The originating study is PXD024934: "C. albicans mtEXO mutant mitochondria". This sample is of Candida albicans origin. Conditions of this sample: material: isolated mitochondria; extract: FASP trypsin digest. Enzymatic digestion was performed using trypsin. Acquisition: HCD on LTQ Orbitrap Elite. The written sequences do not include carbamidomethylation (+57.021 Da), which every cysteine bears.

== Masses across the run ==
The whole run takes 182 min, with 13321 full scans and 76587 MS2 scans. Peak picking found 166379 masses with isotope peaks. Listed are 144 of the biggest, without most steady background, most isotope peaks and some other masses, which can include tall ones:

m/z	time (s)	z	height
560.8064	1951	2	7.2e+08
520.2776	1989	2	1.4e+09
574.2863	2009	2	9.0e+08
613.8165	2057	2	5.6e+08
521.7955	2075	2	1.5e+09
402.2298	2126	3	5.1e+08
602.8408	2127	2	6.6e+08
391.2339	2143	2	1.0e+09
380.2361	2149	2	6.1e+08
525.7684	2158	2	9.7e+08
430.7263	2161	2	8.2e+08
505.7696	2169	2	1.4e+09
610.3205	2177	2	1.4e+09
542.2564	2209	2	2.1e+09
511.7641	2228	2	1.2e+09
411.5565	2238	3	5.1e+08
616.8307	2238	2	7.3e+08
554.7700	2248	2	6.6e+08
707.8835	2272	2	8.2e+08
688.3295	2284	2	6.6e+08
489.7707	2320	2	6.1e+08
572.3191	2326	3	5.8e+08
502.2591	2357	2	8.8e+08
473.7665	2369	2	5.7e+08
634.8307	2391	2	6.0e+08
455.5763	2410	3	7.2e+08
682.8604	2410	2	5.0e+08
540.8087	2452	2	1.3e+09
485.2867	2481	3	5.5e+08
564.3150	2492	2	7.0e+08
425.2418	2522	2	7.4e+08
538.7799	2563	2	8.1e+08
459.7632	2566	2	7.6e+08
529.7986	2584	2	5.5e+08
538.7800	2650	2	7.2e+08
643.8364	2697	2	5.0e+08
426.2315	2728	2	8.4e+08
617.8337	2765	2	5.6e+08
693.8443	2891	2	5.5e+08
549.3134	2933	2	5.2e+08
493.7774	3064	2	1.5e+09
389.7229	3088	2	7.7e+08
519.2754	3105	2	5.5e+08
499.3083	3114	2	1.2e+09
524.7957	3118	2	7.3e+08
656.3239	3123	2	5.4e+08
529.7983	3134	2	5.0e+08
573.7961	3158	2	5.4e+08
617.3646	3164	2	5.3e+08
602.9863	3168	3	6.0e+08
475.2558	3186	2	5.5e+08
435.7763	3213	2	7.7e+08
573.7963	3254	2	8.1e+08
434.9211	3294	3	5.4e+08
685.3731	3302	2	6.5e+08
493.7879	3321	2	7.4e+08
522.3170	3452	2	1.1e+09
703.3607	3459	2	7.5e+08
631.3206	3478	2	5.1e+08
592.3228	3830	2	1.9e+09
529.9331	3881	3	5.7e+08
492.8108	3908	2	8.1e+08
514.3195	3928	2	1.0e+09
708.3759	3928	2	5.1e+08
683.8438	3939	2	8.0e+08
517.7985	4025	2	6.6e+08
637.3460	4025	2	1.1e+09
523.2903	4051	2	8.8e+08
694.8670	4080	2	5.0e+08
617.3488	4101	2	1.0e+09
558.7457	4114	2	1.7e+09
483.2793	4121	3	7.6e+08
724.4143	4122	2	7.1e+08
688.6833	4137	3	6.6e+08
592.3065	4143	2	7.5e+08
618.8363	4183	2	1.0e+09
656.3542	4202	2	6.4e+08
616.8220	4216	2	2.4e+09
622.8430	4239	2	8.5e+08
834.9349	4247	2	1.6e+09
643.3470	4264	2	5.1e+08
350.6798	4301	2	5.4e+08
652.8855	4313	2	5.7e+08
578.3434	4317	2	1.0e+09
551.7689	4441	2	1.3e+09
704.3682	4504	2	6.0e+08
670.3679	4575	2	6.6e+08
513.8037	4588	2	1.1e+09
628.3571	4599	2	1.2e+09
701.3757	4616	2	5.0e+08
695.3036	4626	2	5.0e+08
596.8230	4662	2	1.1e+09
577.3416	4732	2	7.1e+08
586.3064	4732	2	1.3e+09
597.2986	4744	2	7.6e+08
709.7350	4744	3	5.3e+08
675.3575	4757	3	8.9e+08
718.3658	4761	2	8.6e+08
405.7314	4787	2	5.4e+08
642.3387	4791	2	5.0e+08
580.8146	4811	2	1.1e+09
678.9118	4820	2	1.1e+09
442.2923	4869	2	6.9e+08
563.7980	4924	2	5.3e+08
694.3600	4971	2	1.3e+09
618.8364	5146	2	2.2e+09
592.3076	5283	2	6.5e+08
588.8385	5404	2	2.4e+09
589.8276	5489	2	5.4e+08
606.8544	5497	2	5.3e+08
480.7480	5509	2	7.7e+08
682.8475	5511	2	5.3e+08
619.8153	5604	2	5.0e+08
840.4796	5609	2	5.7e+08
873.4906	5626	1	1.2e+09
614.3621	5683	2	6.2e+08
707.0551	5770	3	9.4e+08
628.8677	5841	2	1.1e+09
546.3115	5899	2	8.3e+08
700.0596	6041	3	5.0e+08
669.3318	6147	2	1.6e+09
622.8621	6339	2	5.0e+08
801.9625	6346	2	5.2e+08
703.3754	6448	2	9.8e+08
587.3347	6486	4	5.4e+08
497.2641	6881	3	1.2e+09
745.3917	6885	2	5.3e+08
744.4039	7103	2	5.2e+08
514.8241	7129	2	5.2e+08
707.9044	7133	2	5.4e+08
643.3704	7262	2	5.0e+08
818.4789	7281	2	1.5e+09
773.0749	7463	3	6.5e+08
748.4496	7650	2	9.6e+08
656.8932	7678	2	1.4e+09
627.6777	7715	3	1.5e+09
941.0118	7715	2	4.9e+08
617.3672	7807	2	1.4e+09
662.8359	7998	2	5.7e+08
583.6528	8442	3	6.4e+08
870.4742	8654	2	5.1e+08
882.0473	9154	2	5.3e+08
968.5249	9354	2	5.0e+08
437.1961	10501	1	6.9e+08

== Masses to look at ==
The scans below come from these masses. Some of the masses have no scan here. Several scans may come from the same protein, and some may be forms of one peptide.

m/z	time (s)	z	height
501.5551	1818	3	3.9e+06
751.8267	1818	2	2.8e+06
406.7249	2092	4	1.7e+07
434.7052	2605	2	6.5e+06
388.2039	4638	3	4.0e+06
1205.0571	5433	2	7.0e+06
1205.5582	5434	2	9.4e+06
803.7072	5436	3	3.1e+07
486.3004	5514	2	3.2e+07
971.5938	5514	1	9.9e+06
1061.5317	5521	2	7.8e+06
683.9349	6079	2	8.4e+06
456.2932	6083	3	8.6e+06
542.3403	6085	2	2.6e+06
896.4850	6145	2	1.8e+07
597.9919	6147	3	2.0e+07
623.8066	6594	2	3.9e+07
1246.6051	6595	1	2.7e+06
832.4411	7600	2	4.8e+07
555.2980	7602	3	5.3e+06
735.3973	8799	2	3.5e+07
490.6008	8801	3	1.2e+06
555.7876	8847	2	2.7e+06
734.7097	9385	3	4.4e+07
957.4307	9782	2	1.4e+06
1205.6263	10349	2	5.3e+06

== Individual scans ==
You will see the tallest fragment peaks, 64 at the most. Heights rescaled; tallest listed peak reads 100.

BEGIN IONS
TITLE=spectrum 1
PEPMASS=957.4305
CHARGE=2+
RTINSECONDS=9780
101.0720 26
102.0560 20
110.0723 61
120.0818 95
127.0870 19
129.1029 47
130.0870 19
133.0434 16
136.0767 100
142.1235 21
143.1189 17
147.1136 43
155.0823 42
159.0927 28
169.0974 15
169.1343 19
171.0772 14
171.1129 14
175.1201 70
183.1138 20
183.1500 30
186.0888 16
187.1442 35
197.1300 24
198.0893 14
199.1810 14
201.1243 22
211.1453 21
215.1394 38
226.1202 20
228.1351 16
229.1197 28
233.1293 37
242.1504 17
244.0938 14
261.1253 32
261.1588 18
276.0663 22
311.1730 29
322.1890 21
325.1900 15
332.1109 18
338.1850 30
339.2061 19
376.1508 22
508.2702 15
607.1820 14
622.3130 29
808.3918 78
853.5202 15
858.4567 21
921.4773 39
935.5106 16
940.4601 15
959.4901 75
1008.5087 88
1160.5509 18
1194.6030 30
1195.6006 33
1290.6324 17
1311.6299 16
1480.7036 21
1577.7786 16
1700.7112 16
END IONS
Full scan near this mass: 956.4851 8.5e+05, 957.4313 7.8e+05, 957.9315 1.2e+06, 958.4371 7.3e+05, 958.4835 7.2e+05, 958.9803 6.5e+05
First choice: LTDDCDSVSIWNWFR (confidence 99%)
Source protein: Glucose N-acetyltransferase 1 (GNT1, Q59ZI3)
Ion assignments:
* 175.1201 = y1
* 322.1890 = y2
* 508.2702 = y3
* 622.3130 = y4
* 808.3918 = y5
* 921.4773 = y6
* 1008.5087 = y7
* 1194.6030 = y9
* 215.1394 = b2
* 197.1300 = b2-H2O
* 187.1442 = a2
* 332.1109 = int. TDD
* 120.0818 = immonium F
* 133.0434 = immonium C(cam)
* 159.0927 = immonium W
* 1195.6006 = y9 13C

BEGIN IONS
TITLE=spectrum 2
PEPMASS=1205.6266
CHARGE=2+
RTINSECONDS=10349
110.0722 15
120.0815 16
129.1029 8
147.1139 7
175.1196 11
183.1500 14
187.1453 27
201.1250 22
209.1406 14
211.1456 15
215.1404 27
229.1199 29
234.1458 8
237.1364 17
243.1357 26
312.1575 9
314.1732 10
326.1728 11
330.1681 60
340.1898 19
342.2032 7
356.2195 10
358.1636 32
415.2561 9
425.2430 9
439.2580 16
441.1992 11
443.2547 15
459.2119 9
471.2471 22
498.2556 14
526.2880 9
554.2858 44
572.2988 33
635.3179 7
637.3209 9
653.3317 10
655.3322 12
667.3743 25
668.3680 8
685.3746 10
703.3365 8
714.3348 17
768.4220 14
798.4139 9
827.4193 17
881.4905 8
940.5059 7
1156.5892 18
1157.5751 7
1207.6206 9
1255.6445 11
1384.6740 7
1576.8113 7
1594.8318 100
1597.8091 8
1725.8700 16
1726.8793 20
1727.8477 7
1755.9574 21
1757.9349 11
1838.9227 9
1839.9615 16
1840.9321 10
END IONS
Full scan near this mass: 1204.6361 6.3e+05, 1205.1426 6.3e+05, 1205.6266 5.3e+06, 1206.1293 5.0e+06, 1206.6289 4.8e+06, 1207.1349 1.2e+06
First choice: TIDLELMPLEVSEILSEYTSK (confidence 99%)
Source protein: Small ribosomal subunit protein uS9m (MRPS9, O94150)
Ion assignments:
* 147.1139 = y1
* 234.1458 = y2
* 498.2556 = y4
* 714.3348 = y6
* 827.4193 = y7
* 940.5059 = y8
* 1156.5892 = y10
* 1255.6445 = y11
* 1594.8318 = y14
* 1725.8700 = y15
* 215.1404 = b2
* 330.1681 = b3
* 443.2547 = b4
* 572.2988 = b5
* 685.3746 = b6
* 129.1029 = y1-H2O
* 1576.8113 = y14-H2O
* 312.1575 = b3-H2O
* 425.2430 = b4-H2O
* 554.2858 = b5-H2O
* 667.3743 = b6-H2O
* 798.4139 = b7-H2O
* 187.1453 = a2
* 415.2561 = a4
* 183.1500 = int. PL-CO
* 201.1250 = int. LS
* 211.1456 = int. PL
* 229.1199 = int. ID
* 243.1357 = int. LE
* 340.1898 = int. PLE
* 342.2032 = int. IDL
* 356.2195 = int. LEL
* 358.1636 = int. DLE
* 439.2580 = int. PLEV
* 471.2471 = int. IDLE
* 526.2880 = int. PLEVS
* 655.3322 = int. PLEVSE
* 1726.8793 = y15 13C

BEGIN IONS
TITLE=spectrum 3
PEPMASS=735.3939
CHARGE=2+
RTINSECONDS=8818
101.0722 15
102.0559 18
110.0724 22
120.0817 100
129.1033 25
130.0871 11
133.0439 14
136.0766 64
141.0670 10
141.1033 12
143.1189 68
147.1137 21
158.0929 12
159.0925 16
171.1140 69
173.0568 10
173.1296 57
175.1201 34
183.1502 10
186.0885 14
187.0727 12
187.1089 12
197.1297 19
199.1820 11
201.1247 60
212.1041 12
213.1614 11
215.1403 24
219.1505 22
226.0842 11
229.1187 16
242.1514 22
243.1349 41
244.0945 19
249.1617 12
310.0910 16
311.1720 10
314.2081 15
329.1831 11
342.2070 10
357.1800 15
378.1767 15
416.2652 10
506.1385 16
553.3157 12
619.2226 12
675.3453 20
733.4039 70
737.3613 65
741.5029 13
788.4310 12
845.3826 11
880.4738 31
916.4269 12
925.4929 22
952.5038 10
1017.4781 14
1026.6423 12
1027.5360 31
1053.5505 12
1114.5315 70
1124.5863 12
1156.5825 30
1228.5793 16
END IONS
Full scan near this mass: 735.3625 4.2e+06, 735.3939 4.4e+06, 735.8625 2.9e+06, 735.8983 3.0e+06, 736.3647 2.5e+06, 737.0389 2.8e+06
First choice: SLIEFFPNIYAR (confidence 99%)
Source protein: Small ribosomal subunit protein uS9m (MRPS9, O94150)
Ion assignments:
* 175.1201 = y1
* 733.4039 = y6
* 880.4738 = y7
* 1027.5360 = y8
* 1156.5825 = y9
* 201.1247 = b2
* 314.2081 = b3
* 158.0929 = y1-NH3
* 173.1296 = a2
* 102.0559 = immonium E
* 120.0817 = immonium F
* 136.0766 = immonium Y

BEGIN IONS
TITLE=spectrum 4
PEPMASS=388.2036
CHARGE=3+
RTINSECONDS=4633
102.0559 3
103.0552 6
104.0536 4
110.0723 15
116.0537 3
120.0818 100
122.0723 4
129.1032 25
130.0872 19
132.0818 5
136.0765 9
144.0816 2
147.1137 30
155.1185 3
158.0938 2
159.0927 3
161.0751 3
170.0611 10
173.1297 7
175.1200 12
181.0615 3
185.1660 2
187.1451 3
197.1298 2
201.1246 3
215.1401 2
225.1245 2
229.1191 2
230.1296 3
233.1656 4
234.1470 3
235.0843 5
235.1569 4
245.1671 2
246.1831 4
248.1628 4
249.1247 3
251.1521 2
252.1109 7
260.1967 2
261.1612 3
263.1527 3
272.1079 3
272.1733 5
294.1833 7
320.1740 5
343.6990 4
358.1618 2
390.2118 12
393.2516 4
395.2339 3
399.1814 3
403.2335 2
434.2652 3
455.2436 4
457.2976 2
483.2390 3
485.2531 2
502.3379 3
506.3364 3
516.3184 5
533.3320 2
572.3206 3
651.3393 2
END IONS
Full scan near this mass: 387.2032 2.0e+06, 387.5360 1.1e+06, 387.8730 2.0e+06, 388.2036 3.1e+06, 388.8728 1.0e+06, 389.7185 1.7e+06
First choice: FNHIDELFK (confidence 95%)
Source protein: Glucose N-acetyltransferase 1 (GNT1, Q59ZI3)
Ion assignments:
* 147.1137 = y1
* 294.1833 = y2
* 651.3393 = y5
* 399.1814 = b3
* 129.1032 = y1-H2O
* 130.0872 = y1-NH3
* 201.1246 = int. ID-CO
* 229.1191 = int. ID
* 233.1656 = int. LF-CO
* 251.1521 = int. HI
* 252.1109 = int. NH
* 261.1612 = int. LF
* 358.1618 = int. IDE
* 102.0559 = immonium E
* 110.0723 = immonium H
* 120.0818 = immonium F

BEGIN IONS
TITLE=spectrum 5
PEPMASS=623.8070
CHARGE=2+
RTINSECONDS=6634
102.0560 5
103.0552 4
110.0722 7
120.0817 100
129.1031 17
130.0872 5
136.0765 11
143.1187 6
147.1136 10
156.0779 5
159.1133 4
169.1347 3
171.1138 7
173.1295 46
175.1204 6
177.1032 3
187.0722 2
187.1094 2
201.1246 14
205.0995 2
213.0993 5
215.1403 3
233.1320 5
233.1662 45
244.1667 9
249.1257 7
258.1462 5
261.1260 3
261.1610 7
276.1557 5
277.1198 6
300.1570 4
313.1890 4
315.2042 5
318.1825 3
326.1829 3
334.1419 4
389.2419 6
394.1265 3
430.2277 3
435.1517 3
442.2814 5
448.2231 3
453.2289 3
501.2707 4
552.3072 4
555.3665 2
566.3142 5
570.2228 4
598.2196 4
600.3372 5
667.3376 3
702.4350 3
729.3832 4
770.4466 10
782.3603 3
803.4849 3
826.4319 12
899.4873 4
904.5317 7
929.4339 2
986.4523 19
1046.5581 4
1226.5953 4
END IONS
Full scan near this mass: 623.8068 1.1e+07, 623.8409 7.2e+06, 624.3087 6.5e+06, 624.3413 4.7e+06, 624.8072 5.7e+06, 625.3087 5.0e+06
First choice: FIGFDDYLEK (confidence 99%)
Source protein: Small ribosomal subunit protein uS9m (MRPS9, O94150)
Ion assignments:
* 147.1136 = y1
* 276.1557 = y2
* 389.2419 = y3
* 552.3072 = y4
* 667.3376 = y5
* 782.3603 = y6
* 929.4339 = y7
* 986.4523 = y8
* 261.1610 = b2
* 318.1825 = b3
* 129.1031 = y1-H2O
* 130.0872 = y1-NH3
* 258.1462 = y2-H2O
* 233.1662 = a2
* 143.1187 = int. IG-CO
* 171.1138 = int. IG
* 177.1032 = int. GF-CO
* 205.0995 = int. GF
* 394.1265 = int. DDY
* 435.1517 = int. GFDD
* 102.0560 = immonium E
* 120.0817 = immonium F
* 136.0765 = immonium Y

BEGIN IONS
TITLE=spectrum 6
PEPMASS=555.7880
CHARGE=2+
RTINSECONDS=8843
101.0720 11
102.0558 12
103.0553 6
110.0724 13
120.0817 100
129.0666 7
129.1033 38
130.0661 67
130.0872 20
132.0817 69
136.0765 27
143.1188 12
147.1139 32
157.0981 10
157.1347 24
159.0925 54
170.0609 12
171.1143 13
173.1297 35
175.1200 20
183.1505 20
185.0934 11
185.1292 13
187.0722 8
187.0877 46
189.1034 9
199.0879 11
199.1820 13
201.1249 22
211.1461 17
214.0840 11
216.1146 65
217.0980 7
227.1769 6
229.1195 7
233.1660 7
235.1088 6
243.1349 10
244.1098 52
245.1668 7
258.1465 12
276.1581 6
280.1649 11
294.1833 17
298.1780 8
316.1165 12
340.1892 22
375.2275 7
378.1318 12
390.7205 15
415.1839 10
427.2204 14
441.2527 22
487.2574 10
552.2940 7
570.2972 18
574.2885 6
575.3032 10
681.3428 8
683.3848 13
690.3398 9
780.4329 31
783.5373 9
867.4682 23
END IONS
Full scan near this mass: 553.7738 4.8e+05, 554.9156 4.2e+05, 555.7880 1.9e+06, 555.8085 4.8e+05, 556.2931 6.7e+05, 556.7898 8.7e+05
First choice: GWSPLEFFK (confidence 99%)
Source protein: Glucose N-acetyltransferase 1 (GNT1, Q59ZI3)
Ion assignments:
* 147.1139 = y1
* 294.1833 = y2
* 441.2527 = y3
* 570.2972 = y4
* 683.3848 = y5
* 780.4329 = y6
* 390.7205 = y6++
* 867.4682 = y7
* 244.1098 = b2
* 129.1033 = y1-H2O
* 130.0872 = y1-NH3
* 216.1146 = a2
* 280.1649 = int. SPL-H2O
* 298.1780 = int. SPL
* 340.1892 = int. PLE
* 427.2204 = int. SPLE
* 487.2574 = int. PLEF
* 102.0558 = immonium E
* 120.0817 = immonium F
* 159.0925 = immonium W

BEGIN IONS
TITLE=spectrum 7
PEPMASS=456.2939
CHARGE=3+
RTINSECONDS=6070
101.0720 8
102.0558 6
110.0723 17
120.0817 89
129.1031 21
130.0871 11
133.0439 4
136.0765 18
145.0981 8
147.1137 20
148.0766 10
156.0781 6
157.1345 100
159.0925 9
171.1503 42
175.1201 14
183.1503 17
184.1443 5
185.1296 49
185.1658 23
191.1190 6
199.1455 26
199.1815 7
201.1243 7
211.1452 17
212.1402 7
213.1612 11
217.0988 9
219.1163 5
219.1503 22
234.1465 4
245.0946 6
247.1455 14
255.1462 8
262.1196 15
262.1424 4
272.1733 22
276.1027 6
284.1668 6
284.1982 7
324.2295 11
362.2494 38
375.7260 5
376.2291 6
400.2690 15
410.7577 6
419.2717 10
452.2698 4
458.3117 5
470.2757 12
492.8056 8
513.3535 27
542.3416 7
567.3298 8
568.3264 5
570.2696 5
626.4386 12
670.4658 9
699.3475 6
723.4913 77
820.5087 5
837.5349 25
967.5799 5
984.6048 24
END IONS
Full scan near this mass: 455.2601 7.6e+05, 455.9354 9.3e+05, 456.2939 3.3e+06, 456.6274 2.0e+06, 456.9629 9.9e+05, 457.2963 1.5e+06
First choice: ALVVFNPLLKPR (confidence 99%)
Source protein: Small ribosomal subunit protein uS9m (MRPS9, O94150)
Ion assignments:
* 175.1201 = y1
* 272.1733 = y2
* 400.2690 = y3
* 513.3535 = y4
* 626.4386 = y5
* 723.4913 = y6
* 362.2494 = y6++
* 837.5349 = y7
* 419.2717 = y7++
* 984.6048 = y8
* 492.8056 = y8++
* 542.3416 = y9++
* 185.1296 = b2
* 284.1982 = b3
* 255.1462 = y2-NH3
* 820.5087 = y7-NH3
* 410.7577 = y7-NH3++
* 967.5799 = y8-NH3
* 157.1345 = a2
* 171.1503 = int. VV-CO
* 183.1503 = int. PL-CO
* 185.1658 = int. LV-CO
* 199.1455 = int. VV
* 211.1452 = int. PL
* 213.1612 = int. LV
* 219.1503 = int. VF-CO
* 247.1455 = int. VF
* 262.1196 = int. FN
* 324.2295 = int. PLL
* 120.0817 = immonium F

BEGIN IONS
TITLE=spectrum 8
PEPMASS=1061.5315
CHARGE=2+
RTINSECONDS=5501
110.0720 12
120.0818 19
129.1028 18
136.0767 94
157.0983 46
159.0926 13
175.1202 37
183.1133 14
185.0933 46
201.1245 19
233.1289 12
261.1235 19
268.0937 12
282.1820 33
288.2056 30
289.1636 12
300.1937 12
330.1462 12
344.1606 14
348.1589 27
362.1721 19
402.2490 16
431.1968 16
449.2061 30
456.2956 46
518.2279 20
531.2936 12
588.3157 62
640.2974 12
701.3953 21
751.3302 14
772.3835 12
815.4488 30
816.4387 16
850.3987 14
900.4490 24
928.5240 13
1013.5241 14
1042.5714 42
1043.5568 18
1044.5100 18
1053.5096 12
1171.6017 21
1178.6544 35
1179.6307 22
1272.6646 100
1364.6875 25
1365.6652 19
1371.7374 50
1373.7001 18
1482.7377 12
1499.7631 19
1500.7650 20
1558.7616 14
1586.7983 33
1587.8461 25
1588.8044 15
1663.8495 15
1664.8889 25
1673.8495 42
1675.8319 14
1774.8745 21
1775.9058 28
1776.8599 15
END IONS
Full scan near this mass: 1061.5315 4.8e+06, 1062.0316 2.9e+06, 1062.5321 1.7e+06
First choice: SPYTSSQVTENLNIGEINR (confidence 99%)
Source protein: Small ribosomal subunit protein uS9m (MRPS9, O94150)
Ion assignments:
* 175.1202 = y1
* 289.1636 = y2
* 402.2490 = y3
* 531.2936 = y4
* 588.3157 = y5
* 701.3953 = y6
* 815.4488 = y7
* 928.5240 = y8
* 1042.5714 = y9
* 1171.6017 = y10
* 1272.6646 = y11
* 1371.7374 = y12
* 1586.7983 = y14
* 1673.8495 = y15
* 1774.8745 = y16
* 185.0933 = b2
* 348.1589 = b3
* 449.2061 = b4
* 751.3302 = b7
* 850.3987 = b8
* 1482.7377 = y13-NH3
* 330.1462 = b3-H2O
* 431.1968 = b4-H2O
* 518.2279 = b5-H2O
* 157.0983 = a2
* 183.1133 = int. VT-H2O
* 201.1245 = int. VT
* 233.1289 = int. PY-CO
* 261.1235 = int. PY
* 344.1606 = int. PYT-H2O
* 362.1721 = int. PYT
* 136.0767 = immonium Y

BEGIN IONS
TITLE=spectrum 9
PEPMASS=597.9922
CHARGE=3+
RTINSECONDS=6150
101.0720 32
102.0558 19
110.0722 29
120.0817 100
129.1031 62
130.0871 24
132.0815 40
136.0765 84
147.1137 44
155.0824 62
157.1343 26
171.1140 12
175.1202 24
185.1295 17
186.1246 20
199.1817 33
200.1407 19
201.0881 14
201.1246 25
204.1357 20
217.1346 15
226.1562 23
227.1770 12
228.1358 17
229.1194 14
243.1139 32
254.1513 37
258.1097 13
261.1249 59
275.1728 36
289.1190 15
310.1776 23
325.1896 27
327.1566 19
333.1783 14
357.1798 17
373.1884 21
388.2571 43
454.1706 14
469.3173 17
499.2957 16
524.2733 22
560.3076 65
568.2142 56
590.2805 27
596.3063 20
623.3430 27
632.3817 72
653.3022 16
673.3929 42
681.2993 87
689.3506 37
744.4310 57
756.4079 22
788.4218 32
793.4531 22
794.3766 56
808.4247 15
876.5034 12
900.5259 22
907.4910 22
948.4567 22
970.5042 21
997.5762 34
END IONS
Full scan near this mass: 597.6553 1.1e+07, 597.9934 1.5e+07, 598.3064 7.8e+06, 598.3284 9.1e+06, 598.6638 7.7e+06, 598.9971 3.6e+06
First choice: KNLLYPFQVVEQEGK (confidence 90%)
Source protein: Small ribosomal subunit protein uS9m (MRPS9, O94150)
Ion assignments:
* 147.1137 = y1
* 204.1357 = y2
* 333.1783 = y3
* 590.2805 = y5
* 689.3506 = y6
* 788.4218 = y7
* 469.3173 = b4
* 632.3817 = b5
* 876.5034 = b7
* 129.1031 = y1-H2O
* 130.0871 = y1-NH3
* 186.1246 = y2-H2O
* 226.1562 = b4-H2O++
* 357.1798 = int. VEQ
* 373.1884 = int. PFQ
* 101.0720 = immonium Q
* 102.0558 = immonium E
* 120.0817 = immonium F
* 136.0765 = immonium Y
Further peaks fit a co-eluting peptide: DSNHNLLPGVAIGDIGAK (3+), giving y3 275.1728, y4 388.2571, b4 454.1706, y6 560.3076, b5 568.2142, y7 673.3929, b6 681.2993, y8 744.4310, y10 900.5259, b9 948.4567, y11 997.5762

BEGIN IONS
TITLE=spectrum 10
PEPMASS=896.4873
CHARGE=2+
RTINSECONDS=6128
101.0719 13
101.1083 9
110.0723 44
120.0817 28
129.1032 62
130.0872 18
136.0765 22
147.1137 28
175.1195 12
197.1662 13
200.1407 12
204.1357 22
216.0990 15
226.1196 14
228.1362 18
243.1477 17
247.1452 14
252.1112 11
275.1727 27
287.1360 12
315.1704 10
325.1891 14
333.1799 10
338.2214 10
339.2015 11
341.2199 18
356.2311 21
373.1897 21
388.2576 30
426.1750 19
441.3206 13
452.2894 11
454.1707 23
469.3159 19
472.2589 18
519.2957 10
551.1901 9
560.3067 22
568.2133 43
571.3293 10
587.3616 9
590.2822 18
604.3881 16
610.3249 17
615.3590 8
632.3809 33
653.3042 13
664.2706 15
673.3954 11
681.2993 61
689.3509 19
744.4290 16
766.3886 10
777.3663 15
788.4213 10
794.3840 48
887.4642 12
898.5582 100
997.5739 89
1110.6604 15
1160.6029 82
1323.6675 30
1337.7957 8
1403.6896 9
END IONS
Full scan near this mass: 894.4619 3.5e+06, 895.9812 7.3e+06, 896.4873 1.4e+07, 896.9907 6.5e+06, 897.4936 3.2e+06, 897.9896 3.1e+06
The same neutral mass as scan 9, in a different charge state and at about the same time. Recurring here: that scan's b4, b5, y1, y2, y3, y5, y6 and y7.
First choice: KNLLYPFQVVEQEGK (confidence 99%)
Source protein: Small ribosomal subunit protein uS9m (MRPS9, O94150)
Ion assignments:
* 147.1137 = y1
* 204.1357 = y2
* 333.1799 = y3
* 590.2822 = y5
* 689.3509 = y6
* 788.4213 = y7
* 1160.6029 = y10
* 1323.6675 = y11
* 243.1477 = b2
* 356.2311 = b3
* 469.3159 = b4
* 632.3809 = b5
* 129.1032 = y1-H2O
* 130.0872 = y1-NH3
* 315.1704 = y3-H2O
* 226.1196 = b2-NH3
* 338.2214 = b3-H2O
* 339.2015 = b3-NH3
* 452.2894 = b4-NH3
* 615.3590 = b5-NH3
* 101.1083 = a1
* 441.3206 = a4
* 604.3881 = a5
* 341.2199 = int. NLL
* 373.1897 = int. PFQ
* 472.2589 = int. PFQV
* 571.3293 = int. PFQVV
* 101.0719 = immonium Q
* 120.0817 = immonium F
* 136.0765 = immonium Y

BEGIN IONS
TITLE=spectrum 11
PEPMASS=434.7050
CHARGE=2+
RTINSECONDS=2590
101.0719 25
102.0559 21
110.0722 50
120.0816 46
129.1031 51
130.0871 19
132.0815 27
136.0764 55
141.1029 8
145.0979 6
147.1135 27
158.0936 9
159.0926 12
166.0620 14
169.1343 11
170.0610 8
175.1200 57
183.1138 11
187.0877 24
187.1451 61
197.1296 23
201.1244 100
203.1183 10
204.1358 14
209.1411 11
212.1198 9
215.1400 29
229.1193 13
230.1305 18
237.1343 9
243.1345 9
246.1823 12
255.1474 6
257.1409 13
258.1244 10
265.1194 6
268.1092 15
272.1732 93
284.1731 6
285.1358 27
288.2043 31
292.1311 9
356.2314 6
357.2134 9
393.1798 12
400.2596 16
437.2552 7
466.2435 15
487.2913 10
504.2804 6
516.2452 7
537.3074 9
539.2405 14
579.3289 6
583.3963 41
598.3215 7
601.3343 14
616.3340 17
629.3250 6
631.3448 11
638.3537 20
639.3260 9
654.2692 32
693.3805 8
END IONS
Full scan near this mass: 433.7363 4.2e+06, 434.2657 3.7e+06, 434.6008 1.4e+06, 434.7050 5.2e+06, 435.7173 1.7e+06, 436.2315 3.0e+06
First choice: TLDCFGR (confidence 90%)
Source protein: Small ribosomal subunit protein uS9m (MRPS9, O94150)
Ion assignments:
* 175.1200 = y1
* 539.2405 = y4
* 654.2692 = y5
* 215.1400 = b2
* 158.0936 = y1-NH3
* 197.1296 = b2-H2O
* 187.1451 = a2
* 120.0816 = immonium F

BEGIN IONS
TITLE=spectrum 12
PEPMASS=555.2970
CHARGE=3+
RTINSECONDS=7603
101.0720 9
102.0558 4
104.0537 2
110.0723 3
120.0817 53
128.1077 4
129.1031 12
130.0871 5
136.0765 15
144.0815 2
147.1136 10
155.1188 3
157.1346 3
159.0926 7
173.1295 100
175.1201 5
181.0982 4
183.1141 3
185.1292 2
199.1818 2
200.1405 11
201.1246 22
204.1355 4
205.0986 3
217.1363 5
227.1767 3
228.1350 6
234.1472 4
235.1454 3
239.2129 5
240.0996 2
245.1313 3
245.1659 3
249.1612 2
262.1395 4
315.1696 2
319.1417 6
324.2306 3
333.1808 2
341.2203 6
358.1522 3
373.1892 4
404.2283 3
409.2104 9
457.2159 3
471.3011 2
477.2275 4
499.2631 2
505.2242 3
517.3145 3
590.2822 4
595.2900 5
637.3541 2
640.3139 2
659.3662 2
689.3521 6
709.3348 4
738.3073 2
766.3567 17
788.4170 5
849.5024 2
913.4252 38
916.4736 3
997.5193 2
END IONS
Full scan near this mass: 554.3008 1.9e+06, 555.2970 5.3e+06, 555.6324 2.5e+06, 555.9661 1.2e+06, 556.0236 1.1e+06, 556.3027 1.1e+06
Compared with scan 9, this peptide measures about 128.09 Da lighter. Shared peaks include that scan's y1, y2, y3, y5, y6 and y7.
First choice: NLLYPFQVVEQEGK (confidence 99%)
Source protein: Small ribosomal subunit protein uS9m (MRPS9, O94150)
Ion assignments:
* 147.1136 = y1
* 204.1355 = y2
* 333.1808 = y3
* 590.2822 = y5
* 689.3521 = y6
* 788.4170 = y7
* 916.4736 = y8
* 228.1350 = b2
* 341.2203 = b3
* 129.1031 = y1-H2O
* 130.0871 = y1-NH3
* 315.1696 = y3-H2O
* 200.1405 = a2
* 373.1892 = int. PFQ
* 101.0720 = immonium Q
* 102.0558 = immonium E
* 120.0817 = immonium F
* 136.0765 = immonium Y

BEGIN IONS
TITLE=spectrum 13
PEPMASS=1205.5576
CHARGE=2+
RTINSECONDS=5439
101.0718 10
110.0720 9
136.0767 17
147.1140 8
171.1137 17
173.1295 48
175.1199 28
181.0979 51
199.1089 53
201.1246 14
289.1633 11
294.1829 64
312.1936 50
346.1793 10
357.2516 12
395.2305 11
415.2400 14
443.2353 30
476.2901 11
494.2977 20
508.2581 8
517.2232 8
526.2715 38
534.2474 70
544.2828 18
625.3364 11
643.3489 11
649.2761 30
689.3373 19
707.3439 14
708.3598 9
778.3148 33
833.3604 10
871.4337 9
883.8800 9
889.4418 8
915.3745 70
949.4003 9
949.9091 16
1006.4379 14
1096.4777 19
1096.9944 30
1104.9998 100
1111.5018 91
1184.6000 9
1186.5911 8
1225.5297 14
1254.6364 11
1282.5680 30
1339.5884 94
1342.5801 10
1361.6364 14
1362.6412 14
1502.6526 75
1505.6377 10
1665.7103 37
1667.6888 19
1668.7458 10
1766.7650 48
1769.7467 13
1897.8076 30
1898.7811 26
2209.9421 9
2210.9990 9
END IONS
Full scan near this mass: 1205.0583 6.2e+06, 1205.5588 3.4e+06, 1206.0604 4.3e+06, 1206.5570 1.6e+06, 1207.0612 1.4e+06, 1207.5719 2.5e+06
First choice: TVPTLMTYYGGNPVHEDNMNR at M+1 (confidence 99%)
Source protein: Small ribosomal subunit protein uS9m (MRPS9, O94150)
Ion assignments:
* 175.1199 = y1
* 289.1633 = y2
* 534.2474 = y4
* 649.2761 = y5
* 778.3148 = y6
* 915.3745 = y7
* 1111.5018 = y9
* 1282.5680 = y11
* 1339.5884 = y12
* 1502.6526 = y13
* 1665.7103 = y14
* 833.3604 = y14++
* 1766.7650 = y15
* 883.8800 = y15++
* 1897.8076 = y16
* 949.4003 = y16++
* 1104.9998 = y19++
* 201.1246 = b2
* 643.3489 = b6
* 517.2232 = y4-NH3
* 1096.4777 = y19-NH3++
* 494.2977 = b5-H2O
* 625.3364 = b6-H2O
* 173.1295 = a2
* 171.1137 = int. PT-CO
* 181.0979 = int. PT-H2O
* 199.1089 = int. PT
* 294.1829 = int. PTL-H2O
* 312.1936 = int. PTL
* 346.1793 = int. TLM
* 443.2353 = int. PTLM
* 544.2828 = int. PTLMT
* 707.3439 = int. PTLMTY
* 110.0720 = immonium H
* 136.0767 = immonium Y
* 949.9091 = y16++ 13C

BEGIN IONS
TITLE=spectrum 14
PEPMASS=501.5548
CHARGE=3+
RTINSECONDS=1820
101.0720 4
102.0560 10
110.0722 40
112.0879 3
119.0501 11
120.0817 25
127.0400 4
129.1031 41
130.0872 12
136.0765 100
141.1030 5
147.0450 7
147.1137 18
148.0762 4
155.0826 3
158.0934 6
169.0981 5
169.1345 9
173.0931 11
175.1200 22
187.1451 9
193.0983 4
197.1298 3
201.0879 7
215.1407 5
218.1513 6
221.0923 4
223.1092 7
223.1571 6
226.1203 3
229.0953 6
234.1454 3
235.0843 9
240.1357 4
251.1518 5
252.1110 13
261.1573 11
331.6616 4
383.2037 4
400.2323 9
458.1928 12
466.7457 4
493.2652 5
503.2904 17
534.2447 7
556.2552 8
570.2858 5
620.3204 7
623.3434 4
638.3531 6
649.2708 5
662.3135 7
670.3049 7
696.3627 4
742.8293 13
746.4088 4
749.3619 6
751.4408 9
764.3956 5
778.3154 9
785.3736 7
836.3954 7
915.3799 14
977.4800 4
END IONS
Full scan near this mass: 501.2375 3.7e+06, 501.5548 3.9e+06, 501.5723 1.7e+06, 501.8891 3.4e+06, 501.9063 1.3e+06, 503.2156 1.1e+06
First choice: YGGNPVHEDNMNR (confidence 99%)
Source protein: Small ribosomal subunit protein uS9m (MRPS9, O94150)
Ion assignments:
* 175.1200 = y1
* 534.2447 = y4
* 649.2708 = y5
* 778.3154 = y6
* 915.3799 = y7
* 458.1928 = y7++
* 556.2552 = y9++
* 670.3049 = y12++
* 221.0923 = b2
* 158.0934 = y1-NH3
* 193.0983 = a2
* 229.0953 = int. GGN
* 102.0560 = immonium E
* 110.0722 = immonium H
* 112.0879 = immonium R-NH3
* 136.0765 = immonium Y

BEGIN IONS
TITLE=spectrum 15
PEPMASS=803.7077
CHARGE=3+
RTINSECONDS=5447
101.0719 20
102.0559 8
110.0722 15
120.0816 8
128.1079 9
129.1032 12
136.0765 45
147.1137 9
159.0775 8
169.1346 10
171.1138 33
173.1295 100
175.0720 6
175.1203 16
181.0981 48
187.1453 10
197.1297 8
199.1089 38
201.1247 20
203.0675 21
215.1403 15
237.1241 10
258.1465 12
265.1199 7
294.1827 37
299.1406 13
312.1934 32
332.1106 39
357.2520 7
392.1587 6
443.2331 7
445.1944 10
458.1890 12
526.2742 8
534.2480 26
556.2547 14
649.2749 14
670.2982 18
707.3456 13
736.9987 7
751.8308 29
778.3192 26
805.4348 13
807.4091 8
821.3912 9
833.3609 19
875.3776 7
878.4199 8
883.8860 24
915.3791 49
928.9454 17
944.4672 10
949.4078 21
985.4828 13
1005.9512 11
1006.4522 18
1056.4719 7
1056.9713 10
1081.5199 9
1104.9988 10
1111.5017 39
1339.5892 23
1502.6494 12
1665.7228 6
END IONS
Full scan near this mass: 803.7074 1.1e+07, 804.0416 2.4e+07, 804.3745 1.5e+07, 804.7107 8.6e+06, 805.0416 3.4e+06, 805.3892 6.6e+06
Relative to scan 14, the neutral mass is about 906.46 Da heavier. Recurring here: scan 14's y1, y4, y5, y6, y7, y7++, y9++ and y12++.
First choice: TVPTLMTYYGGNPVHEDNMNR (confidence 99%)
Source protein: Small ribosomal subunit protein uS9m (MRPS9, O94150)
Ion assignments:
* 175.1203 = y1
* 534.2480 = y4
* 649.2749 = y5
* 778.3192 = y6
* 915.3791 = y7
* 458.1890 = y7++
* 1111.5017 = y9
* 556.2547 = y9++
* 1339.5892 = y12
* 670.2982 = y12++
* 1502.6494 = y13
* 751.8308 = y13++
* 1665.7228 = y14
* 833.3609 = y14++
* 883.8860 = y15++
* 949.4078 = y16++
* 1005.9512 = y17++
* 1056.4719 = y18++
* 1104.9988 = y19++
* 736.9987 = y19+++
* 201.1247 = b2
* 875.3776 = y15-NH3++
* 173.1295 = a2
* 169.1346 = int. VP-CO
* 171.1138 = int. PT-CO
* 181.0981 = int. PT-H2O
* 187.1453 = int. TL-CO
* 197.1297 = int. VP
* 199.1089 = int. PT
* 215.1403 = int. TL
* 237.1241 = int. TY-CO
* 265.1199 = int. TY
* 294.1827 = int. PTL-H2O
* 312.1934 = int. PTL
* 392.1587 = int. YGGN
* 443.2331 = int. PTLM
* 707.3456 = int. PTLMTY
* 102.0559 = immonium E
* 110.0722 = immonium H
* 136.0765 = immonium Y
* 1006.4522 = y17++ 13C
* 1056.9713 = y18++ 13C

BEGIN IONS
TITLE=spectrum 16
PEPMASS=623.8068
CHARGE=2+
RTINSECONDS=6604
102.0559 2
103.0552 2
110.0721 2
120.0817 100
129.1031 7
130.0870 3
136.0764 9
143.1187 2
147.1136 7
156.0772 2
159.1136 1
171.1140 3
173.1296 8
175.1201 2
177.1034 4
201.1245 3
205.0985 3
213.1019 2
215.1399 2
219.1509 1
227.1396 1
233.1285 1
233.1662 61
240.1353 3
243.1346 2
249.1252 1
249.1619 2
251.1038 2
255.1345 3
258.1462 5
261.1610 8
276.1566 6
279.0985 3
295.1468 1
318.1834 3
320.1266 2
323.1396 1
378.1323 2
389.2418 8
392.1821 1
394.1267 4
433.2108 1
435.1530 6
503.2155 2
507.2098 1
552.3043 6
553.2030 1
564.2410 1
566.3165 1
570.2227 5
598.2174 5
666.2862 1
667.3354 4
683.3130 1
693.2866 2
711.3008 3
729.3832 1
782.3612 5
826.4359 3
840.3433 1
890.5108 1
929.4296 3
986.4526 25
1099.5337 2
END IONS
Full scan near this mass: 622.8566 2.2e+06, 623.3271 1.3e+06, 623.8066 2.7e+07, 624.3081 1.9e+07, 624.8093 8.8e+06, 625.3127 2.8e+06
The same precursor as scan 5. Recurring here: scan 5's y1, y2, y3, y4, y5, y6, y7 and y8.
First choice: FIGFDDYLEK (confidence 99%)
Source protein: Small ribosomal subunit protein uS9m (MRPS9, O94150)
Ion assignments:
* 147.1136 = y1
* 276.1566 = y2
* 389.2418 = y3
* 552.3043 = y4
* 667.3354 = y5
* 782.3612 = y6
* 929.4296 = y7
* 986.4526 = y8
* 1099.5337 = y9
* 261.1610 = b2
* 318.1834 = b3
* 129.1031 = y1-H2O
* 130.0870 = y1-NH3
* 258.1462 = y2-H2O
* 233.1662 = a2
* 143.1187 = int. IG-CO
* 171.1140 = int. IG
* 177.1034 = int. GF-CO
* 205.0985 = int. GF
* 215.1399 = int. LE-CO
* 243.1346 = int. LE
* 251.1038 = int. DY-CO
* 279.0985 = int. DY
* 320.1266 = int. GFD
* 378.1323 = int. FDD
* 392.1821 = int. DYL
* 394.1267 = int. DDY
* 433.2108 = int. IGFD
* 435.1530 = int. GFDD
* 507.2098 = int. DDYL
* 102.0559 = immonium E
* 120.0817 = immonium F
* 136.0764 = immonium Y

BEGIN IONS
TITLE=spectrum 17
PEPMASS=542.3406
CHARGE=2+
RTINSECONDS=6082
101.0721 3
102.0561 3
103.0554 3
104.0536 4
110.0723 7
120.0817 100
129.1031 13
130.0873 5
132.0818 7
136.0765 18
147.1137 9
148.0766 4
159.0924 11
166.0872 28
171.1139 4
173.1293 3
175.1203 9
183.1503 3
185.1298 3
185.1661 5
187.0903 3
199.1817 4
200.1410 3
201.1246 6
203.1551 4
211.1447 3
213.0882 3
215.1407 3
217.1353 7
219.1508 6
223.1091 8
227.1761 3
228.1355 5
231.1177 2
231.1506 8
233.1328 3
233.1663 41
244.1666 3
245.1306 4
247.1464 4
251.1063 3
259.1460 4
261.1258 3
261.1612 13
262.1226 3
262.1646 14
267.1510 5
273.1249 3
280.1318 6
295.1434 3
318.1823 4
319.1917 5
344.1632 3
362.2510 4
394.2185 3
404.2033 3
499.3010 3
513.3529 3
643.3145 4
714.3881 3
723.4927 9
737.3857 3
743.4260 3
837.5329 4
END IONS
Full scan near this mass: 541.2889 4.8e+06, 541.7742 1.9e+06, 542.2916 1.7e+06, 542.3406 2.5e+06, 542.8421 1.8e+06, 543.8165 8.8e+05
First choice: VFNPLLKPR (confidence 25%); or none of these (confidence 75%)
Source protein: Small ribosomal subunit protein uS9m (MRPS9, O94150), if the peptide is right
Ion assignments:
* 175.1203 = y1
* 513.3529 = y4
* 723.4927 = y6
* 362.2510 = y6++
* 837.5329 = y7
* 247.1464 = b2
* 344.1632 = b3-NH3
* 219.1508 = a2
* 120.0817 = immonium F

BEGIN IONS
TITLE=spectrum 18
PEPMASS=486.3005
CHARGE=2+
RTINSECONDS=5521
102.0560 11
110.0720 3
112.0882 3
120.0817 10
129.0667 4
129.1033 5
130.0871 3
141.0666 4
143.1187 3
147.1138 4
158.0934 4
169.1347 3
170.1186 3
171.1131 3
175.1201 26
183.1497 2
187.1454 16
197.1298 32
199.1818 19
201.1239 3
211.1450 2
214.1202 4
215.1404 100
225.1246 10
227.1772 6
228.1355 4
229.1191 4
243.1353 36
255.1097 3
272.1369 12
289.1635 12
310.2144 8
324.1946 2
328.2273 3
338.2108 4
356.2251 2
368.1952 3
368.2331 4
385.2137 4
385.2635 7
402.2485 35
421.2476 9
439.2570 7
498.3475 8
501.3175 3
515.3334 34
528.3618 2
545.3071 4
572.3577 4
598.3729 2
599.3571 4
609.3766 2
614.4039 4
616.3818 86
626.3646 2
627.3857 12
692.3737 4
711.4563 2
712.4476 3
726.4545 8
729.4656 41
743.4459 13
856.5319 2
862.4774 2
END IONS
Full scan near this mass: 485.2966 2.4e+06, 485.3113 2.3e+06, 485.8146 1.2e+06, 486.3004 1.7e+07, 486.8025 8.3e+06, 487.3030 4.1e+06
First choice: ELITLLNR (confidence 99%)
Source protein: Small ribosomal subunit protein uS9m (MRPS9, O94150)
Ion assignments:
* 175.1201 = y1
* 289.1635 = y2
* 402.2485 = y3
* 515.3334 = y4
* 616.3818 = y5
* 729.4656 = y6
* 243.1353 = b2
* 158.0934 = y1-NH3
* 272.1369 = y2-NH3
* 598.3729 = y5-H2O
* 599.3571 = y5-NH3
* 711.4563 = y6-H2O
* 225.1246 = b2-H2O
* 338.2108 = b3-H2O
* 439.2570 = b4-H2O
* 102.0560 = a1
* 215.1404 = a2
* 328.2273 = a3
* 228.1355 = int. LN
* 112.0882 = immonium R-NH3
Further peaks fit a co-eluting peptide: LIELINVR (2+), giving b2 227.1772, y4 501.3175, y5 614.4039, y6 743.4459, y7 856.5319

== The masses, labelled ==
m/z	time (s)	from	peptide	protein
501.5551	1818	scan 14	YGGNPVHEDNMNR	MRPS9
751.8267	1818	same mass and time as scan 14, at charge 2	YGGNPVHEDNMNR	MRPS9
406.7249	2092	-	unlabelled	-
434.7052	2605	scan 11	TLDCFGR	MRPS9
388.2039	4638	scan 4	FNHIDELFK	GNT1
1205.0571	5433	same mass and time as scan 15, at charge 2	TVPTLMTYYGGNPVHEDNMNR	MRPS9
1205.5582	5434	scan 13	TVPTLMTYYGGNPVHEDNMNR at M+1	MRPS9
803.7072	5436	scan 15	TVPTLMTYYGGNPVHEDNMNR	MRPS9
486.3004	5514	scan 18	ELITLLNR	MRPS9
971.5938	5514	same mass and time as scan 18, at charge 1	ELITLLNR	MRPS9
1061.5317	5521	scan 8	SPYTSSQVTENLNIGEINR	MRPS9
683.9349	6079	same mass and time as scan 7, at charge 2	ALVVFNPLLKPR	MRPS9
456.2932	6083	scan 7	ALVVFNPLLKPR	MRPS9
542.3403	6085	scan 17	VFNPLLKPR (only a guess)	MRPS9, if the peptide is right
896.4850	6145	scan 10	KNLLYPFQVVEQEGK	MRPS9
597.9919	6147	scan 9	KNLLYPFQVVEQEGK	MRPS9
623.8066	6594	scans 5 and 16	FIGFDDYLEK	MRPS9
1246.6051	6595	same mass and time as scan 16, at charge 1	FIGFDDYLEK	MRPS9
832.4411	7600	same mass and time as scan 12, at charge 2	NLLYPFQVVEQEGK	MRPS9
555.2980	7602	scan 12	NLLYPFQVVEQEGK	MRPS9
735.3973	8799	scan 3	SLIEFFPNIYAR	MRPS9
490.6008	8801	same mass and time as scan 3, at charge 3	SLIEFFPNIYAR	MRPS9
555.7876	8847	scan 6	GWSPLEFFK	GNT1
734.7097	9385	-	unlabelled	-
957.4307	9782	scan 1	LTDDCDSVSIWNWFR	GNT1
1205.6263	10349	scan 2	TIDLELMPLEVSEILSEYTSK	MRPS9

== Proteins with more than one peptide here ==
- Scans 1, 4 and 6: 3 peptides of Glucose N-acetyltransferase 1 (GNT1, Q59ZI3). These scans cover residues 192-200, 376-384 and 435-449 of its 462 residues.
- Scans 2, 3, 5, 7, 8, 9, 10, 11, 12, 13, 14, 15, 16 and 18: 11 peptides of Small ribosomal subunit protein uS9m (MRPS9, O94150). These scans cover residues 72-90, 93-113, 139-148, 162-169, 172-192, 205-211, 240-266 and 292-303 of its 336 residues. Scan 17 may belong here too.